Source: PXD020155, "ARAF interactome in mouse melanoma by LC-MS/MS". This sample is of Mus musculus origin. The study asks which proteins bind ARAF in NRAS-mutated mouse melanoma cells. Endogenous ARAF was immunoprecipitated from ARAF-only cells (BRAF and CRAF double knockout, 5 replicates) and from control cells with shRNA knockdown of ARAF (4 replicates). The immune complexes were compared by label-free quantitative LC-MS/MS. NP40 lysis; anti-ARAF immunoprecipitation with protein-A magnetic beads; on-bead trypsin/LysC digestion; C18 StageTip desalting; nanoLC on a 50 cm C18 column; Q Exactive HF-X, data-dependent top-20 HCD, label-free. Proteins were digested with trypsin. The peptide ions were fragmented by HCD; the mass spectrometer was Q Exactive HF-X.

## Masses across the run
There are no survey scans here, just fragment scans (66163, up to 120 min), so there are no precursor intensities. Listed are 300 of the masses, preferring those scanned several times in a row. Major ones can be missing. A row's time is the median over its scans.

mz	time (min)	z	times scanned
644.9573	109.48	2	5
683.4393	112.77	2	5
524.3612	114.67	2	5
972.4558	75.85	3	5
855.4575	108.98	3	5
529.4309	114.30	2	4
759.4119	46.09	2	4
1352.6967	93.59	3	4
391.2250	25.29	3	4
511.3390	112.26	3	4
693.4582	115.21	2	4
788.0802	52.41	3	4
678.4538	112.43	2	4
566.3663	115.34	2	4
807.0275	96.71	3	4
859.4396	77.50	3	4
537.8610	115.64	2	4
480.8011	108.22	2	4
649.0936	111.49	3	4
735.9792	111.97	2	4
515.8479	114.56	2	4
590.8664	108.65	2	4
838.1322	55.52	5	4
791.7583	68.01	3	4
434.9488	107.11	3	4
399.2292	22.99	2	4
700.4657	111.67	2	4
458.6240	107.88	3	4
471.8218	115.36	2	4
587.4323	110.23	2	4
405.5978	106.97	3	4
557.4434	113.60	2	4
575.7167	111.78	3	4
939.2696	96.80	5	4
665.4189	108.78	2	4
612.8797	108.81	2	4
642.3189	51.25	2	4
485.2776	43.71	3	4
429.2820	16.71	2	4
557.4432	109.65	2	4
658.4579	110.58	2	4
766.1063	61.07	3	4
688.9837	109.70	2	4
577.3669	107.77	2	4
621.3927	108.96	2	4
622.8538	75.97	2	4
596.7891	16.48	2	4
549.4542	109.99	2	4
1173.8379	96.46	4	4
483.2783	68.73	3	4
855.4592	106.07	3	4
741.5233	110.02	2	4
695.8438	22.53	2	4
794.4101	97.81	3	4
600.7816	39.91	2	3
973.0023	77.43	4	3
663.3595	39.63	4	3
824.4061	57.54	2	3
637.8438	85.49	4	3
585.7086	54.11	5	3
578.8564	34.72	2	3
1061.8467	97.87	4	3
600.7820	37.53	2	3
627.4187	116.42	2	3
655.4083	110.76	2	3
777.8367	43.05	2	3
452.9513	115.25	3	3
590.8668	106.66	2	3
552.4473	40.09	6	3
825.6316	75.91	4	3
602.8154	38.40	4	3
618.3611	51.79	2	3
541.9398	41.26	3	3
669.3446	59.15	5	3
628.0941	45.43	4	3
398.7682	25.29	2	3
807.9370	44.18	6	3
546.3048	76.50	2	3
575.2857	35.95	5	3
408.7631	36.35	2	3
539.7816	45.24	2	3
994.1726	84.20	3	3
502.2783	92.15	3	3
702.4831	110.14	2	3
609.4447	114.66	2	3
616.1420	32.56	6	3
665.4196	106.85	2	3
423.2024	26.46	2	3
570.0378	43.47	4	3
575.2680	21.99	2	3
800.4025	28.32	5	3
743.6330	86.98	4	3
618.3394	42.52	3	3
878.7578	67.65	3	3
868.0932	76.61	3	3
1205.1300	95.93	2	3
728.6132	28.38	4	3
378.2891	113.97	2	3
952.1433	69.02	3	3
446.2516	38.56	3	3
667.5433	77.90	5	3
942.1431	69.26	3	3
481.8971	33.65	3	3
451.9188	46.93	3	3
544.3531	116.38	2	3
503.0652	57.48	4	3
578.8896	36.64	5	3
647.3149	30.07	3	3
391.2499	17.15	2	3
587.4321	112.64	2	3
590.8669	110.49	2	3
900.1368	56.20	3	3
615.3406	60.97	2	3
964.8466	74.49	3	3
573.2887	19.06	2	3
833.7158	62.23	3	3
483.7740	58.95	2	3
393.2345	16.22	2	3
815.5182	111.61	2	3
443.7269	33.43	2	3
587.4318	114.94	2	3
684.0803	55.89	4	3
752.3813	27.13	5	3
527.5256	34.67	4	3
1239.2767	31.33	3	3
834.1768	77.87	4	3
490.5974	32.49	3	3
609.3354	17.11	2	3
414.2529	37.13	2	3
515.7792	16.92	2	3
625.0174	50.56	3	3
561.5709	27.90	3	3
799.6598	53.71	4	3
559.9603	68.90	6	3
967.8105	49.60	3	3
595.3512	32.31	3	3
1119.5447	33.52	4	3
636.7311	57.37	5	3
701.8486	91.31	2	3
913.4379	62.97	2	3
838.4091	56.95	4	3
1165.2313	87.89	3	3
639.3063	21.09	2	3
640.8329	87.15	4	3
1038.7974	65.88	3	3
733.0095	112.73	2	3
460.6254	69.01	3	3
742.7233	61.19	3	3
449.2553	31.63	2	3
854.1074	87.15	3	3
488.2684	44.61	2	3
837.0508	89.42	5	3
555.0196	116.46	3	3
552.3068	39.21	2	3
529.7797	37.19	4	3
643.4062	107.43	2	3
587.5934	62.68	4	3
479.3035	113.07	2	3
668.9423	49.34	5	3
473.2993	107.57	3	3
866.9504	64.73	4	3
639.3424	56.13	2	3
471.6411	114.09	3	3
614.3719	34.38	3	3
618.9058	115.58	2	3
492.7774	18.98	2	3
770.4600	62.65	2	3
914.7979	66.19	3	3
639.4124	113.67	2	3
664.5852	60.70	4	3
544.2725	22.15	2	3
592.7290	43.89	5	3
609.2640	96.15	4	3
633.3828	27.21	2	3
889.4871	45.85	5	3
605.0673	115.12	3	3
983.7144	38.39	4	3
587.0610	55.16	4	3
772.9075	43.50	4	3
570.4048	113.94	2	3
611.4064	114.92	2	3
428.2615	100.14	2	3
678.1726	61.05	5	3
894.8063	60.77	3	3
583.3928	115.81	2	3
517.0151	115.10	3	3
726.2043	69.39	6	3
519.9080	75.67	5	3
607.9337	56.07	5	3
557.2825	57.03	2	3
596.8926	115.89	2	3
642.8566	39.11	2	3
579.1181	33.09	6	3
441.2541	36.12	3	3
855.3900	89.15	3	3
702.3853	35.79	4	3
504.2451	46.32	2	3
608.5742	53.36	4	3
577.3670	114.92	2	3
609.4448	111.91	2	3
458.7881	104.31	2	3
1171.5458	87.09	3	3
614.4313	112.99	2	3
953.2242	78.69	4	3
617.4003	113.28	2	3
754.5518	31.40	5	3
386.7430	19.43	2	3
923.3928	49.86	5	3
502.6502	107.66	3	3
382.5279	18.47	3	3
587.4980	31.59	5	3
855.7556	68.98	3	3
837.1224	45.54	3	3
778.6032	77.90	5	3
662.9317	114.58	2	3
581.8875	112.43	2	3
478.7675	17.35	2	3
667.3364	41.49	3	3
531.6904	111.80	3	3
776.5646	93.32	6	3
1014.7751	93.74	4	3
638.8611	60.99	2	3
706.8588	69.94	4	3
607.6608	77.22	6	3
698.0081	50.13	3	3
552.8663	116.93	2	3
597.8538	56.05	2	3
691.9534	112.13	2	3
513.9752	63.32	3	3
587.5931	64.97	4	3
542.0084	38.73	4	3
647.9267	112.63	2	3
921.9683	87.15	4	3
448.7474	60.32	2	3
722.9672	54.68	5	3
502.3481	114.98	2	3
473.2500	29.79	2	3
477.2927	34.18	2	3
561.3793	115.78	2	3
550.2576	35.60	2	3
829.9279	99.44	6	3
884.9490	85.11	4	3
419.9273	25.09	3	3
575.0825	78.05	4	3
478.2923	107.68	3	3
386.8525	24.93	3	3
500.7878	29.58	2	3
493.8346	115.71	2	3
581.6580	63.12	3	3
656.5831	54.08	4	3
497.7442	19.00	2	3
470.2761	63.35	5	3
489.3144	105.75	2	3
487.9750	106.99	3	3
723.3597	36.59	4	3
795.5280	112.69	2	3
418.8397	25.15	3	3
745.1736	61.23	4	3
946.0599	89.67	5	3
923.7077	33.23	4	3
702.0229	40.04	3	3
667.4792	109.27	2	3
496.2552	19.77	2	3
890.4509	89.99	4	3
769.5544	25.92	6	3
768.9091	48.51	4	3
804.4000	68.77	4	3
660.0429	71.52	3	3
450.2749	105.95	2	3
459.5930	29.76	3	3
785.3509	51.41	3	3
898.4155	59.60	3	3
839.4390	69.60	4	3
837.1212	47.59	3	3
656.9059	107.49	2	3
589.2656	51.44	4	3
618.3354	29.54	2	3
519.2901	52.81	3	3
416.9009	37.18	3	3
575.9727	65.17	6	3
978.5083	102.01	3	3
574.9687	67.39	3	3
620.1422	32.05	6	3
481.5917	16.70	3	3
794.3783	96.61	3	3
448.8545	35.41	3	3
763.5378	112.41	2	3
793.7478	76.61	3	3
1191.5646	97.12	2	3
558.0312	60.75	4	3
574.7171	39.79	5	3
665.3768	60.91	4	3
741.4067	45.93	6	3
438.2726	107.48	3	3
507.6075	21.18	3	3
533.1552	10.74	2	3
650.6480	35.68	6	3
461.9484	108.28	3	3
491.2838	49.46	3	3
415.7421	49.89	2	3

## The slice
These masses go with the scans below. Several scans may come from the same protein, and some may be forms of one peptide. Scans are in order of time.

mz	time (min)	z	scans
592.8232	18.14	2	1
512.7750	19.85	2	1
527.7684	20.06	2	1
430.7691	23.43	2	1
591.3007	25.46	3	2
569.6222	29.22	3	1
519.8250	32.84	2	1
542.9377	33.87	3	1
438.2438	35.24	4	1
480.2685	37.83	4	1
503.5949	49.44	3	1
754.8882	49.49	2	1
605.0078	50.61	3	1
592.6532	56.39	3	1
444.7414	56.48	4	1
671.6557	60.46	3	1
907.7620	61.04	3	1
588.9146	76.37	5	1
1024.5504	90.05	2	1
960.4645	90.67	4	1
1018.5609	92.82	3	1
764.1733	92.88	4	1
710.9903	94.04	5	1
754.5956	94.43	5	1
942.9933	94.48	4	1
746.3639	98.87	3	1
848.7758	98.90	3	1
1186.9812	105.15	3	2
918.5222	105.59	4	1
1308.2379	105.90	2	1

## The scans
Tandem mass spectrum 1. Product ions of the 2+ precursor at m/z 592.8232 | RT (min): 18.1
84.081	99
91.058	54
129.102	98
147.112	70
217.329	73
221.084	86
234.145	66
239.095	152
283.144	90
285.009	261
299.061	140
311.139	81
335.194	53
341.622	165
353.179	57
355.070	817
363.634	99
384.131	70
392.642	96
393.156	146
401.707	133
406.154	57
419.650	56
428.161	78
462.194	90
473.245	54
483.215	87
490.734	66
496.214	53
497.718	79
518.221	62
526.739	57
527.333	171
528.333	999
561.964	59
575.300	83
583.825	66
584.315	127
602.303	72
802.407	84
Annotation:
K-NH3 immonium: 84.08
y1-H2O: 129.10
y1: 147.11
y2: 234.15
y3: 335.19
precursor-H2O++: 583.83
precursor-NH3++: 584.32
Rank 1: QHRLDTVTSK (confidence 0.90)

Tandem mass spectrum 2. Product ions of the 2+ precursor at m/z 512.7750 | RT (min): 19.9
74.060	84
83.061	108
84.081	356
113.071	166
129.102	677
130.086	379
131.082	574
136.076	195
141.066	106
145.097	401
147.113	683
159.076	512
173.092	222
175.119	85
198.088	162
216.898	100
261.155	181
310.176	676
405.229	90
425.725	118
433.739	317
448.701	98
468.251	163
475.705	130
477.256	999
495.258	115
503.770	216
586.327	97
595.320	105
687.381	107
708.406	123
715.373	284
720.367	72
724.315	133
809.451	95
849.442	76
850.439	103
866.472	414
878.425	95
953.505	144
Annotation:
T immonium: 74.06
K-NH3 immonium: 84.08
y1-H2O: 129.10
y1-NH3: 130.09
a2: 131.08
Y immonium: 136.08
b2-H2O: 141.07
y1: 147.11
b2: 159.08
b3-H2O: 198.09
y2: 310.18
y6++: 405.23
y7++: 433.74
y8-H2O++: 468.25
y8++: 477.26
precursor-H2O++: 503.77
b6: 586.33
y4: 595.32
a7: 687.38
y5: 708.41
b7: 715.37
y6: 809.45
y7-NH3: 849.44
y7: 866.47
y8: 953.51
Rank 1: ASGTLREYK (confidence 0.99)

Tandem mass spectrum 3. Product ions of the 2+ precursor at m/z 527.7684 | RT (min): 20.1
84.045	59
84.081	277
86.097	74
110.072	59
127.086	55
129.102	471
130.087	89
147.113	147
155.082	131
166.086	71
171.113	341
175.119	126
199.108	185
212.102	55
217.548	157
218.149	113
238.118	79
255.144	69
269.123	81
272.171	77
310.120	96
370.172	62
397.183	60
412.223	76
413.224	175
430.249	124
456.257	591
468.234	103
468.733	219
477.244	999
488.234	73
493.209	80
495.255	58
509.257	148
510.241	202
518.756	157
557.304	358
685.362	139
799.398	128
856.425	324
Annotation:
Q-NH3 immonium: 84.05
int(PG-CO): 127.09
int(PG): 155.08
a2: 171.11
y1: 175.12
b2: 199.11
b3-H2O: 238.12
y2-NH3: 255.14
int(PGN): 269.12
y2: 272.17
b4: 370.17
int(PGNQ): 397.18
y4: 456.26
y9-H2O++: 468.23
y9-NH3++: 468.73
y9++: 477.24
y5: 557.30
y6: 685.36
y7: 799.40
y8: 856.43
Rank 1: TPGNQTPSPR (confidence 0.99)

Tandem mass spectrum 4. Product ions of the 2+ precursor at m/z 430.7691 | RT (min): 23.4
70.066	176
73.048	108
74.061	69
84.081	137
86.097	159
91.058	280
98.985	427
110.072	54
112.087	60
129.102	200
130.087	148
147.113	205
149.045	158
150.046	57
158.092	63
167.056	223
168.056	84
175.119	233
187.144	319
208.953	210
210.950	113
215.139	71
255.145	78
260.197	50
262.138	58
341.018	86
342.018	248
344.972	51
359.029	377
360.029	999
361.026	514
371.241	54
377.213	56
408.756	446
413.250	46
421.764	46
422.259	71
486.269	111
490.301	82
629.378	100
Annotation:
a1: 74.06
L/I immonium: 86.10
R-NH3 immonium: 112.09
y1-NH3: 158.09
y1: 175.12
a2: 187.14
b2: 215.14
b3: 371.24
y3: 377.21
precursor-H2O++: 421.76
precursor-NH3++: 422.26
y4: 490.30
y5-NH3: 629.38
Rank 1: TLRITTR (confidence 0.98)

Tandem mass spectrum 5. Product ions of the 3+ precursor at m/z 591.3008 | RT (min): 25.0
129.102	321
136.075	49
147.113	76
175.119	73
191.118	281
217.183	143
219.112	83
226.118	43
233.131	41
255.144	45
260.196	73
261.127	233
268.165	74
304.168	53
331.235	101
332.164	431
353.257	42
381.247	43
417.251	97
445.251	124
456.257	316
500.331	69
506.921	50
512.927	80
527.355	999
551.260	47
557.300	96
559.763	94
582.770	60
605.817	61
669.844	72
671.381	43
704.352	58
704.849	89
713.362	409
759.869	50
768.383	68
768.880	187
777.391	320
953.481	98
Against scan 3, the neutral mass is about 717.36 Da heavier. Shared peaks include scan 3's y1, y4 and y5.
Annotation:
y1: 175.12
a2: 191.12
b2: 219.11
y2-NH3: 255.14
y4: 456.26
y5: 557.30
y11++: 605.82
y12++: 669.84
y13-H2O++: 704.35
y13-NH3++: 704.85
y13++: 713.36
y14-H2O++: 768.38
y14-NH3++: 768.88
y14++: 777.39
y9: 953.48
Rank 1: AFQSQRTPGNQTPSPR (confidence 0.99)

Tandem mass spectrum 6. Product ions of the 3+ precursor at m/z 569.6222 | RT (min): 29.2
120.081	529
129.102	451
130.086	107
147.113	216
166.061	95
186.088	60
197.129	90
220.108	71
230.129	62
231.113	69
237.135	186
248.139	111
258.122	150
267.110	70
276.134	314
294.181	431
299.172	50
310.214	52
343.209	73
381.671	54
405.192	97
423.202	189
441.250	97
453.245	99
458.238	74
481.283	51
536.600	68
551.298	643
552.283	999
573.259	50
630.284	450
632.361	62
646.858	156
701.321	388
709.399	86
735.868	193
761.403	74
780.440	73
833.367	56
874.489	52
Annotation:
y1-H2O: 129.10
y1-NH3: 130.09
y1: 147.11
b2: 237.14
b6++: 381.67
y13+++: 536.60
y5: 632.36
y12++: 735.87
y6: 761.40
b7: 833.37
y7: 874.49
Rank 1: VHHEMQALEKEVEK (confidence 0.90)

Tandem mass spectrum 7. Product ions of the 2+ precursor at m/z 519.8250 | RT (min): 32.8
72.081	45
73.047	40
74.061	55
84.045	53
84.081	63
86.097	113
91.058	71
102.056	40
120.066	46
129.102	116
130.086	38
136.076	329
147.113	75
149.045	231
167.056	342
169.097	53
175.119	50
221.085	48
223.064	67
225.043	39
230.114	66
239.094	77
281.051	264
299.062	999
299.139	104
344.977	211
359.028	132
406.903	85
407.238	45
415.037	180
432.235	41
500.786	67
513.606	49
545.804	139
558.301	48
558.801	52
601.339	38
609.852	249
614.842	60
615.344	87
Annotation:
V immonium: 72.08
Q-NH3 immonium: 84.05
K-NH3 immonium: 84.08
L/I immonium: 86.10
y1-H2O: 129.10
y1-NH3: 130.09
y1: 147.11
Rank 1: RNQLLPAVK (confidence 0.60)

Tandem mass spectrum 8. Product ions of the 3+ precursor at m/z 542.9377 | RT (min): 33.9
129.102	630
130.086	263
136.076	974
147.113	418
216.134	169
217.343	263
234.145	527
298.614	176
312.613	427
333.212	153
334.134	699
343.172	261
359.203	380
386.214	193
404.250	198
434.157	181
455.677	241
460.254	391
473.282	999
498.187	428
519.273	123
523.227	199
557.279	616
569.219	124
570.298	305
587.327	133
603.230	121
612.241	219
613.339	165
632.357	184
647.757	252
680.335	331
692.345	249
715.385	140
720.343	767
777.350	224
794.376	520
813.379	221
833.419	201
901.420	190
Annotation:
Y immonium: 136.08
y3: 359.20
b3: 386.21
y4: 460.25
b5: 557.28
y6: 680.34
a6: 692.35
b6: 720.34
y7-NH3: 777.35
y7: 794.38
b7: 833.42
Rank 1: RQTNGYLNGYTPSR (confidence 0.99)

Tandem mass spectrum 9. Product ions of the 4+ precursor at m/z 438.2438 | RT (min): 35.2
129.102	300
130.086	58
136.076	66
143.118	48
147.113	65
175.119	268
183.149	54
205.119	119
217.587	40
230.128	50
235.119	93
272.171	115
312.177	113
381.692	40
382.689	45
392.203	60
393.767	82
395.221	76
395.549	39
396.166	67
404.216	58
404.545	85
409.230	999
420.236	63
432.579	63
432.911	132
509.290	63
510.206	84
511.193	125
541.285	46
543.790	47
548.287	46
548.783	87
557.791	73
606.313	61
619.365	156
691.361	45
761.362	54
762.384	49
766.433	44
Annotation:
y1: 175.12
y3++: 205.12
int(PH): 235.12
y2: 312.18
y3-NH3: 392.20
b3-NH3: 396.17
y3: 409.23
b4-H2O: 510.21
b4-NH3: 511.19
b9-NH3++: 557.79
b10-NH3++: 606.31
y5: 619.37
y6: 766.43
Rank 1: QFHDSKIKFPLPHR (confidence 0.90)

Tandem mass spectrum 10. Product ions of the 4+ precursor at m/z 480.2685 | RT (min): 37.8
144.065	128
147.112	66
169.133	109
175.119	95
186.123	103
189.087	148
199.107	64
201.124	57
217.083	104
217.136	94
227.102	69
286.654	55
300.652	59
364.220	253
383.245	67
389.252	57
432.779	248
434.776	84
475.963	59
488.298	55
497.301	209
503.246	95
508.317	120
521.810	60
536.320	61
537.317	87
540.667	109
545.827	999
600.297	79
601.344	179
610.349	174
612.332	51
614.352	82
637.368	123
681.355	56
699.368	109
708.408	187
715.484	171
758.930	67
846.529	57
Annotation:
y1: 175.12
int(GK): 186.12
a2: 189.09
int(TP): 199.11
b2: 217.08
int(EP): 227.10
b6++: 300.65
y9+++: 364.22
y6++: 383.25
y7++: 432.78
y8-H2O++: 488.30
y8++: 497.30
b5: 503.25
y9-NH3++: 537.32
y9++: 545.83
b6: 600.30
y10-H2O++: 601.34
y10++: 610.35
b7-H2O: 681.36
b7: 699.37
y12++: 708.41
y13++: 758.93
Rank 1: DTGKTPVEPEVAIHRIR (confidence 0.99)

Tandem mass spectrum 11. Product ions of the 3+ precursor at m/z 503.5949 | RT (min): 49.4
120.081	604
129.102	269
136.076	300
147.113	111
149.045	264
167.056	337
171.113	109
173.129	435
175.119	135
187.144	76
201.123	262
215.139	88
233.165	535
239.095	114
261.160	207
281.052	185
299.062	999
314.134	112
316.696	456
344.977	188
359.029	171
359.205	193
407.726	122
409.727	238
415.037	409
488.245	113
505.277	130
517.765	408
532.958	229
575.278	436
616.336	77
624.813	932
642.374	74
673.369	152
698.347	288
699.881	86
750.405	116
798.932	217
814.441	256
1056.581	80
Annotation:
F immonium: 120.08
int(LS-CO): 173.13
y1: 175.12
int(LS): 201.12
a2: 233.17
b2: 261.16
y5++: 316.70
y7++: 409.73
y9++: 517.77
y10++: 575.28
y11++: 624.81
y12++: 698.35
Rank 1: LFVDTDADTRLSR (confidence 0.99)

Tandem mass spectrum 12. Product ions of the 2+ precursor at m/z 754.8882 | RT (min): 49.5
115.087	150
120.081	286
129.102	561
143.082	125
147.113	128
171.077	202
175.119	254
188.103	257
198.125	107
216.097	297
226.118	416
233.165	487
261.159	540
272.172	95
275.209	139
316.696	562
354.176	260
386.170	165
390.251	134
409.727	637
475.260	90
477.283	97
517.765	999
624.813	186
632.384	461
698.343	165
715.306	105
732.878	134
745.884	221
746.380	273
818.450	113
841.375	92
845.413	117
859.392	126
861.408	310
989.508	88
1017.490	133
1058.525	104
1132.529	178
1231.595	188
The same neutral mass as scan 11, in a different charge state and at about the same time. The peaks in common include scan 11's b2, y1, y7++, y9++, y11++ and y12++.
Annotation:
F immonium: 120.08
y1: 175.12
a2: 233.17
b2: 261.16
y7++: 409.73
b4: 475.26
y9++: 517.77
y11++: 624.81
y5: 632.38
y12++: 698.34
precursor-H2O++: 745.88
precursor-NH3++: 746.38
y7: 818.45
b8-H2O: 859.39
y9-NH3: 1017.49
y10-NH3: 1132.53
y11-NH3: 1231.60
Rank 1: LFVDTDADTRLSR (confidence 0.99)

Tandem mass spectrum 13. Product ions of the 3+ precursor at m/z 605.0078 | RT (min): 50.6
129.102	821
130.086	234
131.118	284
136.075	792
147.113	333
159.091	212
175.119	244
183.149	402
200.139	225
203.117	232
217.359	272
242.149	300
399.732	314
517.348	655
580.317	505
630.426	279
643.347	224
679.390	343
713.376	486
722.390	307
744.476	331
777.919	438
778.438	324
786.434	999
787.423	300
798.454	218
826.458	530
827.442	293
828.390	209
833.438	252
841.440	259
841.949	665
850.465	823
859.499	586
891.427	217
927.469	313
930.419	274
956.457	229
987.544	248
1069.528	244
Annotation:
y1-H2O: 129.10
y1-NH3: 130.09
y1: 147.11
W immonium: 159.09
y3-NH3++: 200.14
b2: 242.15
y4: 517.35
y5: 630.43
b5: 713.38
y6: 744.48
y12-NH3++: 777.92
y12++: 786.43
b6: 826.46
y13-NH3++: 841.95
y13++: 850.47
y7: 859.50
y8: 987.54
b8: 1069.53
Rank 1: IQERWLQDNLTLRK (confidence 0.99)

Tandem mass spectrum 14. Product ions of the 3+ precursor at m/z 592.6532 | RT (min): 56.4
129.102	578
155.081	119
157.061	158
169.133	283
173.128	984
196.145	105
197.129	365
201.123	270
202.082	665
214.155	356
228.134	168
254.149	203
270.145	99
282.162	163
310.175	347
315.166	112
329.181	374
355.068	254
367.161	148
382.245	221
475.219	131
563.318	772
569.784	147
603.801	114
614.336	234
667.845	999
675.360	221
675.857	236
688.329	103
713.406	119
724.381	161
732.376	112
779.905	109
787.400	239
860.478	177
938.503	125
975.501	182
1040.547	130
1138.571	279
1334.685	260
Annotation:
y1-H2O: 129.10
a2: 173.13
b2: 201.12
b3: 329.18
int(PVYD): 475.22
y9++: 569.78
y5: 614.34
y11++: 667.85
y6: 713.41
y12++: 724.38
y13-NH3++: 779.91
y7: 860.48
y8: 975.50
y9: 1138.57
y11: 1334.69
Rank 1: TVQIPVYDFVSHSRK (confidence 0.99)

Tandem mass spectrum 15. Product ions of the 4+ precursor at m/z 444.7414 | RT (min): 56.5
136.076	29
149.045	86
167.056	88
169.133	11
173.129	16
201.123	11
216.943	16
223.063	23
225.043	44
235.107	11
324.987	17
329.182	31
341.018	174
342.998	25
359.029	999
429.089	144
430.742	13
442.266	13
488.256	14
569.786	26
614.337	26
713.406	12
The same neutral mass as scan 14, at another charge and at about the same time. Shared peaks include scan 14's b2, b3, y5, y6 and y9++.
Annotation:
Y immonium: 136.08
a2: 173.13
b2: 201.12
b3: 329.18
y7++: 430.74
b4: 442.27
y8++: 488.26
y9++: 569.79
y5: 614.34
y6: 713.41
Rank 1: TVQIPVYDFVSHSRK (confidence 0.90)

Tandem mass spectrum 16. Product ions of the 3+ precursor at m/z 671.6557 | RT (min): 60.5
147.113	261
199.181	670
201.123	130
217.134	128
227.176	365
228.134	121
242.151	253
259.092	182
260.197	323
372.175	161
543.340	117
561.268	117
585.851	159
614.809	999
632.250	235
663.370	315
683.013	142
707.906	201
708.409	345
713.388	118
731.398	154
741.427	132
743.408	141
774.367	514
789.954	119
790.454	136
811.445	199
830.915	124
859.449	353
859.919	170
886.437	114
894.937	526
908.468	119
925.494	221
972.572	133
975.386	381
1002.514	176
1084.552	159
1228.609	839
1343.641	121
Annotation:
y1: 147.11
b6: 632.25
y6: 811.45
y7-NH3: 908.47
y7: 925.49
b9: 975.39
Rank 1: KDASDDLDDLNFFNQKK (confidence 0.90)

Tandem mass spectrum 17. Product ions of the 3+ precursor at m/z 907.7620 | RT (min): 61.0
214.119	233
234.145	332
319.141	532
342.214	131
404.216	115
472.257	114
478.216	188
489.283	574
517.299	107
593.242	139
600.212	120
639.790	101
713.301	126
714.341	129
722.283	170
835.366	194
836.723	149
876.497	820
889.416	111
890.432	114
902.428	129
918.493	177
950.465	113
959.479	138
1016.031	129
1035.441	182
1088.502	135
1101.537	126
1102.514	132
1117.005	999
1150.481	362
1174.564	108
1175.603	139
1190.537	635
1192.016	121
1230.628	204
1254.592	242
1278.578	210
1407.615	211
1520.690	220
Annotation:
b2: 214.12
y2: 234.15
b3: 342.21
b4-NH3: 472.26
y4: 478.22
b4: 489.28
y5: 593.24
int(PEEDE): 600.21
y11++: 639.79
int(PEEDEI): 713.30
y6: 722.28
y7: 835.37
y21+++: 836.72
y9: 1035.44
b9: 1088.50
y19++: 1117.01
y10: 1150.48
y20++: 1190.54
y21++: 1254.59
y11: 1278.58
y12: 1407.62
y13: 1520.69
Rank 1: NVKFPEEDEILEKDEALEDEDSK (confidence 0.99)

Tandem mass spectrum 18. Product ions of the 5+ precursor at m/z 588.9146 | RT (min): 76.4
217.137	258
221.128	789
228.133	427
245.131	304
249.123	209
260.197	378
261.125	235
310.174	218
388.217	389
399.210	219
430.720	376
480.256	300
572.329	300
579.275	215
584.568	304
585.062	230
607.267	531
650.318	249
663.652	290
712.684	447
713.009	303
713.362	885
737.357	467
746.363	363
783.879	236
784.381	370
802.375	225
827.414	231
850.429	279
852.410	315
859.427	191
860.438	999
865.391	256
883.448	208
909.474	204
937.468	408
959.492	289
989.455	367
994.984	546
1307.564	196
Annotation:
y3: 399.21
y7++: 430.72
b4: 480.26
y6: 713.36
b6: 737.36
b7: 850.43
y7: 860.44
y8: 959.49
Rank 1: TQHLQELFSKVPFNQALVFSNLHSR (confidence 0.90)

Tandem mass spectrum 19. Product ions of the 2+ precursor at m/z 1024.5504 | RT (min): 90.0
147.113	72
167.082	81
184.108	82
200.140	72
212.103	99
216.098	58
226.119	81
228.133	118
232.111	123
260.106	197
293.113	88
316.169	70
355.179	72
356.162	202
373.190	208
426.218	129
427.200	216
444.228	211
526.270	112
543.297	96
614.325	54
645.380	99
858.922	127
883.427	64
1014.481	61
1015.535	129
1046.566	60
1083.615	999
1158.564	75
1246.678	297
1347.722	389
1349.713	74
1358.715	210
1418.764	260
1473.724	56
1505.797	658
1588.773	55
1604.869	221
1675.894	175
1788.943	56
Annotation:
a2: 232.11
b2: 260.11
int(MLA): 316.17
b3-H2O: 355.18
b3-NH3: 356.16
b3: 373.19
b4-H2O: 426.22
b4-NH3: 427.20
b4: 444.23
b5-NH3: 526.27
b5: 543.30
precursor-H2O++: 1015.54
y10: 1083.62
y11: 1246.68
y12: 1347.72
y13: 1418.76
y14: 1505.80
y15: 1604.87
y16: 1675.89
Rank 1: QMLAVSATYPEVLANALTR (confidence 0.99)

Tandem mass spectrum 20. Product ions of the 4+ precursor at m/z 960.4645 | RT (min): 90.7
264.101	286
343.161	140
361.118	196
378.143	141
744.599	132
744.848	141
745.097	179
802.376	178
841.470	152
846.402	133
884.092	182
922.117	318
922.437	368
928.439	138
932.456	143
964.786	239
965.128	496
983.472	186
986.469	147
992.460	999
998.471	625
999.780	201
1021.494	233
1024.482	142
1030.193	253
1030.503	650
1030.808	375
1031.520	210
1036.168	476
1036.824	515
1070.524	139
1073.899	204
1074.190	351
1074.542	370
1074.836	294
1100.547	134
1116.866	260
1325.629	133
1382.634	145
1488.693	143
Annotation:
y2: 264.10
y3-NH3: 361.12
y3: 378.14
b21+++: 802.38
b24+++: 922.12
b25+++: 964.79
b25+++ M+1: 965.13
b26+++: 998.47
b27+++: 1036.17
b19++: 1070.52
b10: 1100.55
b29+++: 1116.87
b24++: 1382.63
b26-NH3++: 1488.69
Rank 1: SIDDLEEKVAHAKEENLSMHQMLDQTLLELNNM (confidence 0.90)

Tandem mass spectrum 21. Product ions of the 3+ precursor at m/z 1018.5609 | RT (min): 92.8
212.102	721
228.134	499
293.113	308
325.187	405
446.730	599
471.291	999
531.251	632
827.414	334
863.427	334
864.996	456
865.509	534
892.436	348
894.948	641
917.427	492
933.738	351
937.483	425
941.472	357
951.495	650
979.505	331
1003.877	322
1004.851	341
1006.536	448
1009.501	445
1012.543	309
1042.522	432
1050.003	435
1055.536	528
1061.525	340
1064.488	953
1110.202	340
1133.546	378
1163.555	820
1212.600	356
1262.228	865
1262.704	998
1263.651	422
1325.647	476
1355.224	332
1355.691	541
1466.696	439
Annotation:
b5: 531.25
y15++: 865.00
b17-H2O++: 892.44
precursor-H2O+++: 1012.54
y23++: 1262.23
b13: 1325.65
b25++: 1355.22
Rank 1: TRTGDVVLAEPADFESLLLSRPVLEGLR (confidence 0.60)

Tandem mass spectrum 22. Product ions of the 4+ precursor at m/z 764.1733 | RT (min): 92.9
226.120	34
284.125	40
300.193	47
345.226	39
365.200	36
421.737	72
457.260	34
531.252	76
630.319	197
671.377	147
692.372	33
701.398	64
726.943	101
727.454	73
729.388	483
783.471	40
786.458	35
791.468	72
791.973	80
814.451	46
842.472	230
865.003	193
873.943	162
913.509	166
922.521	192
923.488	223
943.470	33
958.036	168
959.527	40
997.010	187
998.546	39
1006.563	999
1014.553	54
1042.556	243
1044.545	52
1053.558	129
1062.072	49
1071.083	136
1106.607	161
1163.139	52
Annotation:
int(PAD): 284.13
y3: 345.23
b7++: 365.20
b8++: 421.74
b9++: 457.26
b5: 531.25
b6: 630.32
y18+++: 671.38
a7: 701.40
y13++: 726.94
b7: 729.39
y7: 783.47
y14++: 791.47
y14++ M+1: 791.97
b8: 842.47
y15++: 865.00
b9: 913.51
y16++: 922.52
y17++: 958.04
y18++: 1006.56
a10: 1014.55
b10: 1042.56
y19-H2O++: 1062.07
y19++: 1071.08
y20++: 1106.61
y21++: 1163.14
Rank 1: TRTGDVVLAEPADFESLLLSRPVLEGLR (confidence 0.99)

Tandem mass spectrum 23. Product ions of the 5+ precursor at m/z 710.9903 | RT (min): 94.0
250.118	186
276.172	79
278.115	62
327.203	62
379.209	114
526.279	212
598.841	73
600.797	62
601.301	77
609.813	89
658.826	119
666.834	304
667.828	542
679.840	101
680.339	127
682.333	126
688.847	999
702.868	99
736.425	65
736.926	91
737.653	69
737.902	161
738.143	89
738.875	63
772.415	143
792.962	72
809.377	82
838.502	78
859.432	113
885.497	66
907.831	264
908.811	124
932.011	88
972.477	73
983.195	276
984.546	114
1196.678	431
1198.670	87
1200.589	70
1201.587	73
Annotation:
int(LVN): 327.20
y11++: 598.84
y13++: 736.43
y13++ M+1: 736.93
y14++: 792.96
y23+++: 907.83
y16++: 932.01
y25+++: 983.20
y11: 1196.68
Rank 1: LLVNYPEPYRSEILDYLFKPNFGASLHILK isolated at M+1 (confidence 0.60)

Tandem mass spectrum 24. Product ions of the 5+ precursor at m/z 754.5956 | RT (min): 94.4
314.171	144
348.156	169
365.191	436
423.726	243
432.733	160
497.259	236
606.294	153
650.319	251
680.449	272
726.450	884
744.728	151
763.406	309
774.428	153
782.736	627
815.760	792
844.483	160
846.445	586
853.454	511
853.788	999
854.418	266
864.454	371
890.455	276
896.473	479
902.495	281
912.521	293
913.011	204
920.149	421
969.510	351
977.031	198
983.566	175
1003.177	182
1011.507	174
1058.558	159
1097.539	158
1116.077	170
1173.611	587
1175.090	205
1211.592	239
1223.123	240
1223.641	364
Annotation:
int(AEL): 314.17
int(FAE): 348.16
b3: 365.19
b8-H2O++: 423.73
b8++: 432.73
b9-H2O++: 497.26
b11++: 606.29
b6: 650.32
y6: 726.45
b7: 763.41
y19+++: 782.74
y20+++: 815.76
b8-H2O: 846.45
y21+++: 853.45
y21+++ M+1: 853.79
b8: 864.45
y22+++: 896.47
y15++: 912.52
y23+++: 920.15
y16++: 977.03
b9: 1011.51
y17++: 1058.56
y18++: 1116.08
y19++: 1173.61
b11: 1211.59
y20++: 1223.12
Rank 1: VHQPSTLTFAELVDDYEHYIKEGLEKPVEIIR (confidence 0.90)

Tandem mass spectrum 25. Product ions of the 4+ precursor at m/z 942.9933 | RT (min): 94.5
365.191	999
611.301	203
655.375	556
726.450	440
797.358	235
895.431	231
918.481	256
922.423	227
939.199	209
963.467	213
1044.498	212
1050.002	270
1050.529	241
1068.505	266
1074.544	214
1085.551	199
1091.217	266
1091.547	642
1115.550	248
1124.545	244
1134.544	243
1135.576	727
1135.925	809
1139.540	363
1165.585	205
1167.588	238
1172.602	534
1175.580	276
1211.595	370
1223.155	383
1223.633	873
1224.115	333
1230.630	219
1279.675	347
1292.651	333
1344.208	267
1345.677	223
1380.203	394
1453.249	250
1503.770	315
Same neutral mass as scan 24, at another charge and at about the same time. The peaks in common include scan 24's b3, b11 and y6.
Annotation:
b3: 365.19
y6: 726.45
y29+++: 1135.58
b11: 1211.60
y21++: 1279.68
y22++: 1344.21
y24++: 1453.25
y25++: 1503.77
Rank 1: VHQPSTLTFAELVDDYEHYIKEGLEKPVEIIR (confidence 0.60)

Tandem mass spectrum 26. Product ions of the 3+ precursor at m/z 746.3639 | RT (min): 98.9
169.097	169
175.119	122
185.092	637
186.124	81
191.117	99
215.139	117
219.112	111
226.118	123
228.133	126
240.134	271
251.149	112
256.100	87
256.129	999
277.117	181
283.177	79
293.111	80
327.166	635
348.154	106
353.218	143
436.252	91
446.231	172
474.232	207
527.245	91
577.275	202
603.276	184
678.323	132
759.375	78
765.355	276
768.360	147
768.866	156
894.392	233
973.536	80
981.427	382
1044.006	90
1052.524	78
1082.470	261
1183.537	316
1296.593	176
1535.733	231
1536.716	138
Annotation:
int(PA): 169.10
y1: 175.12
b2: 185.09
int(AF-CO): 191.12
int(LT): 215.14
int(AF): 219.11
a3: 228.13
int(PAA): 240.13
b3: 256.13
int(FE): 277.12
b4: 327.17
int(AFE): 348.15
int(PAAL): 353.22
y4: 446.23
b5: 474.23
y5: 577.28
b6: 603.28
y6: 678.32
y7: 765.36
y8: 894.39
y9: 981.43
y10: 1082.47
y12: 1296.59
y15: 1535.73
Rank 1: (ac)-AAAAFEVPAALTTSESTMAAER (confidence 0.99)

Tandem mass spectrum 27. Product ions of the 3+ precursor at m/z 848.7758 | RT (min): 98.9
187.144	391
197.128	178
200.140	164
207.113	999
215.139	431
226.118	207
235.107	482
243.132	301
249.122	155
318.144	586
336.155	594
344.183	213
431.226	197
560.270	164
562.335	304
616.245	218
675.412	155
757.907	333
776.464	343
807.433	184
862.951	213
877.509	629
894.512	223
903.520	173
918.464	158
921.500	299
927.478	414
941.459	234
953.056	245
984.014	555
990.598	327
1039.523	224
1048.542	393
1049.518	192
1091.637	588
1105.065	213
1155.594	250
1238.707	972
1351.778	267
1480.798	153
Annotation:
int(TL-CO): 187.14
int(TL-H2O): 197.13
a2: 207.11
int(TL): 215.14
b2: 235.11
int(LE): 243.13
int(FT): 249.12
b3-H2O: 318.14
b3: 336.16
int(TLE): 344.18
b4-H2O: 431.23
b5-H2O: 560.27
y5: 562.34
y6: 675.41
y7: 776.46
y15++: 862.95
y8: 877.51
y16-H2O++: 918.46
y16++: 927.48
y17++: 984.01
y9: 990.60
y18-H2O++: 1039.52
y18++: 1048.54
y10: 1091.64
y19++: 1105.07
y20++: 1155.59
y11: 1238.71
y12: 1351.78
Rank 1: SFTLELEEDEIFTLTTLTTGRK (confidence 0.99)

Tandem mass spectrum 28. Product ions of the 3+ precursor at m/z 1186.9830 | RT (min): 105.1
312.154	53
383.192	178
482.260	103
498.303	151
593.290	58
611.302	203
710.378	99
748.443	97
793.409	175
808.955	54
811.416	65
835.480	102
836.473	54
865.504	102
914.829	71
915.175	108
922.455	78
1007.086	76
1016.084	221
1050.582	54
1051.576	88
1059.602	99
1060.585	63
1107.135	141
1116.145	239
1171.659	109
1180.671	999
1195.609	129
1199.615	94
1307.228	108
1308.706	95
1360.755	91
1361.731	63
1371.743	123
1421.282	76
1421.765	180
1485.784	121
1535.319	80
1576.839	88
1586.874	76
Annotation:
int(EPGV): 383.19
int(PGVEV): 482.26
b4: 498.30
int(PGVEVE): 611.30
b6: 748.44
b14++: 808.96
b7: 835.48
b15++: 865.50
b18-H2O++: 1007.09
b18++: 1016.08
b19-H2O++: 1050.58
b19++: 1059.60
b20-H2O++: 1107.14
b20++: 1116.15
b21-H2O++: 1171.66
b21++: 1180.67
y12: 1199.62
b24++: 1307.23
b12: 1360.76
b25++: 1371.74
b26++: 1421.28
b27++: 1485.78
b28++: 1535.32
b29-H2O++: 1576.84
Rank 1: RLIDLHSPSEIVKQITSISIEPGVEVEVTIADA (confidence 0.90)

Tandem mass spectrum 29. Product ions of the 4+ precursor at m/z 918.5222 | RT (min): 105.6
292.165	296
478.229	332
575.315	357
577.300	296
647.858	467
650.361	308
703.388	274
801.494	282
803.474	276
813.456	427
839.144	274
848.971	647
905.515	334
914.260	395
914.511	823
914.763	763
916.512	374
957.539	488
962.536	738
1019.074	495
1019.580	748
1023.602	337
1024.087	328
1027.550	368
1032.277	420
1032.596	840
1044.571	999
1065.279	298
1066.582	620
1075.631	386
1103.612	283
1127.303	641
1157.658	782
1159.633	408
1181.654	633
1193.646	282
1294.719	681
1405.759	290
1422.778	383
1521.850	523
Annotation:
b2: 292.17
b4: 478.23
y6: 575.32
b5: 577.30
y12++: 647.86
b12++: 650.36
y13-NH3++: 703.39
y8: 801.49
b7: 803.47
b15++: 813.46
b16++: 848.97
b17++: 905.52
precursor-NH3++++: 914.26
precursor-NH3++++ M+1: 914.51
precursor-NH3++++ M+2: 914.76
y9: 916.51
b26+++: 957.54
b18++: 962.54
b19++: 1019.07
b19++ M+1: 1019.58
y19++: 1023.60
y10-NH3: 1027.55
y29+++: 1032.28
y10: 1044.57
y30+++: 1065.28
b20++: 1075.63
y31+++: 1103.61
y32+++: 1127.30
y11: 1157.66
y33+++: 1181.65
y12: 1294.72
y13-NH3: 1405.76
y13: 1422.78
y14: 1521.85
Rank 1: KYADVIIPRGADNLVAINLIVQHIQDILNGGLSK (confidence 0.99)

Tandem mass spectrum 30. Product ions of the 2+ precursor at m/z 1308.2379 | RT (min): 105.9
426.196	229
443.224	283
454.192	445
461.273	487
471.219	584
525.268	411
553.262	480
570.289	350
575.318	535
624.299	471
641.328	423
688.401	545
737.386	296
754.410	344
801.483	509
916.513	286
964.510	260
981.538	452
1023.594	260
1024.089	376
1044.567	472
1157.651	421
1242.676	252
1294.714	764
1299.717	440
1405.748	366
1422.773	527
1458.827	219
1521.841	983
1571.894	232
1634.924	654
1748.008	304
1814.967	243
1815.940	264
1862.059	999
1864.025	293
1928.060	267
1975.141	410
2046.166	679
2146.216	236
Against scan 29, the neutral mass is about 1055.60 Da lighter. Recurring here: scan 29's y8, y9, y10, y11, y12, y13, y14 and y19++.
Annotation:
a5: 443.22
b5-NH3: 454.19
y5: 461.27
b5: 471.22
b6-NH3: 553.26
b6: 570.29
y6: 575.32
b7-NH3: 624.30
b7: 641.33
y7: 688.40
b8-NH3: 737.39
b8: 754.41
y8: 801.48
y9: 916.51
b10-NH3: 964.51
b10: 981.54
y19++: 1023.59
y19++ M+1: 1024.09
y10: 1044.57
y11: 1157.65
y12: 1294.71
precursor-NH3++: 1299.72
y13-NH3: 1405.75
y13: 1422.77
y14: 1521.84
b15: 1571.89
y15: 1634.92
y16: 1748.01
b17: 1814.97
y17: 1862.06
b18: 1928.06
y18: 1975.14
y19: 2046.17
Rank 1: GADNLVAINLIVQHIQDILNGGLSK (confidence 0.90)

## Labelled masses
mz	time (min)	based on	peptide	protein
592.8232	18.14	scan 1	QHRLDTVTSK	Rad50
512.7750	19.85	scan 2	ASGTLREYK	Rpl18a
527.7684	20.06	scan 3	TPGNQTPSPR	Ddx20
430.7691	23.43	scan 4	TLRITTR	Rps20
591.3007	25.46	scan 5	AFQSQRTPGNQTPSPR	Ddx20
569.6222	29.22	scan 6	VHHEMQALEKEVEK	Med4
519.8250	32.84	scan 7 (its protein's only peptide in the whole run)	RNQLLPAVK (uncertain)	Cnot10, if the peptide is right (rests on one peptide)
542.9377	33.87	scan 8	RQTNGYLNGYTPSR	Uck2
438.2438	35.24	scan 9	QFHDSKIKFPLPHR	Rpl18a
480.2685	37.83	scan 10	DTGKTPVEPEVAIHRIR	Rps20
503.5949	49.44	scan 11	LFVDTDADTRLSR	Uck2
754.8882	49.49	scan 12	LFVDTDADTRLSR	Uck2
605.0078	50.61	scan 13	IQERWLQDNLTLRK	Rad50
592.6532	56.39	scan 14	TVQIPVYDFVSHSRK	Uck2
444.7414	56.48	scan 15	TVQIPVYDFVSHSRK	Uck2
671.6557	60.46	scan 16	KDASDDLDDLNFFNQKK	Eif2s2
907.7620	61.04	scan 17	NVKFPEEDEILEKDEALEDEDSK	Eif2s2
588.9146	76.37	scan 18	TQHLQELFSKVPFNQALVFSNLHSR	Ddx20
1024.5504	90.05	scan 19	QMLAVSATYPEVLANALTR	Ddx20
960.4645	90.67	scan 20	SIDDLEEKVAHAKEENLSMHQMLDQTLLELNNM	Tpm1 (or a close relative)
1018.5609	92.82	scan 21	TRTGDVVLAEPADFESLLLSRPVLEGLR (uncertain)	Ddx20, if the peptide is right
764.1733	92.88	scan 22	TRTGDVVLAEPADFESLLLSRPVLEGLR	Ddx20
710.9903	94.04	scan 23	LLVNYPEPYRSEILDYLFKPNFGASLHILK isolated at M+1 (uncertain)	Galc, if the peptide is right
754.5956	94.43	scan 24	VHQPSTLTFAELVDDYEHYIKEGLEKPVEIIR	Ddx20
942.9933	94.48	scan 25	VHQPSTLTFAELVDDYEHYIKEGLEKPVEIIR (uncertain)	Ddx20, if the peptide is right
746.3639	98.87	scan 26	(ac)-AAAAFEVPAALTTSESTMAAER	Ddx20
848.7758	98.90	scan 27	SFTLELEEDEIFTLTTLTTGRK	Galc
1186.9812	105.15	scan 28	RLIDLHSPSEIVKQITSISIEPGVEVEVTIADA	Rps20
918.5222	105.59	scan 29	KYADVIIPRGADNLVAINLIVQHIQDILNGGLSK	Uck2
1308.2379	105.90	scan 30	GADNLVAINLIVQHIQDILNGGLSK	Uck2

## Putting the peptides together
- Scans 1 and 13: 2 peptides of DNA repair protein RAD50 (Rad50, P70388). These scans cover residues 836-845 and 1013-1026 of its 1312 residues.
- Scans 2 and 9: 2 peptides of Large ribosomal subunit protein eL20 (Rpl18a, P62717). These scans cover residues 3-11 and 144-157 of its 176 residues.
- Scans 3, 5, 18, 19, 22, 24 and 26: 7 peptides of Probable ATP-dependent RNA helicase DDX20 (Ddx20, Q9JJY4). These scans cover residues 2-23, 52-79, 239-257, 298-322, 483-498 and 584-615 of its 825 residues. Scans 21 and 25 may belong here too.
- Scans 4, 10 and 28: 3 peptides of Small ribosomal subunit protein uS10 (Rps20, P60867). These scans cover residues 5-21, 60-66 and 87-119 of its 119 residues.
- Scans 8, 11, 12, 14, 15, 29 and 30: 5 peptides of Uridine-cytidine kinase 2 (Uck2, Q99PM9). These scans cover residues 106-120, 153-165 and 202-249 of its 261 residues.
- Scans 16 and 17: 2 peptides of Eukaryotic translation initiation factor 2 subunit 2 (Eif2s2, Q99L45). These scans cover residues 64-80 and 130-152 of its 331 residues.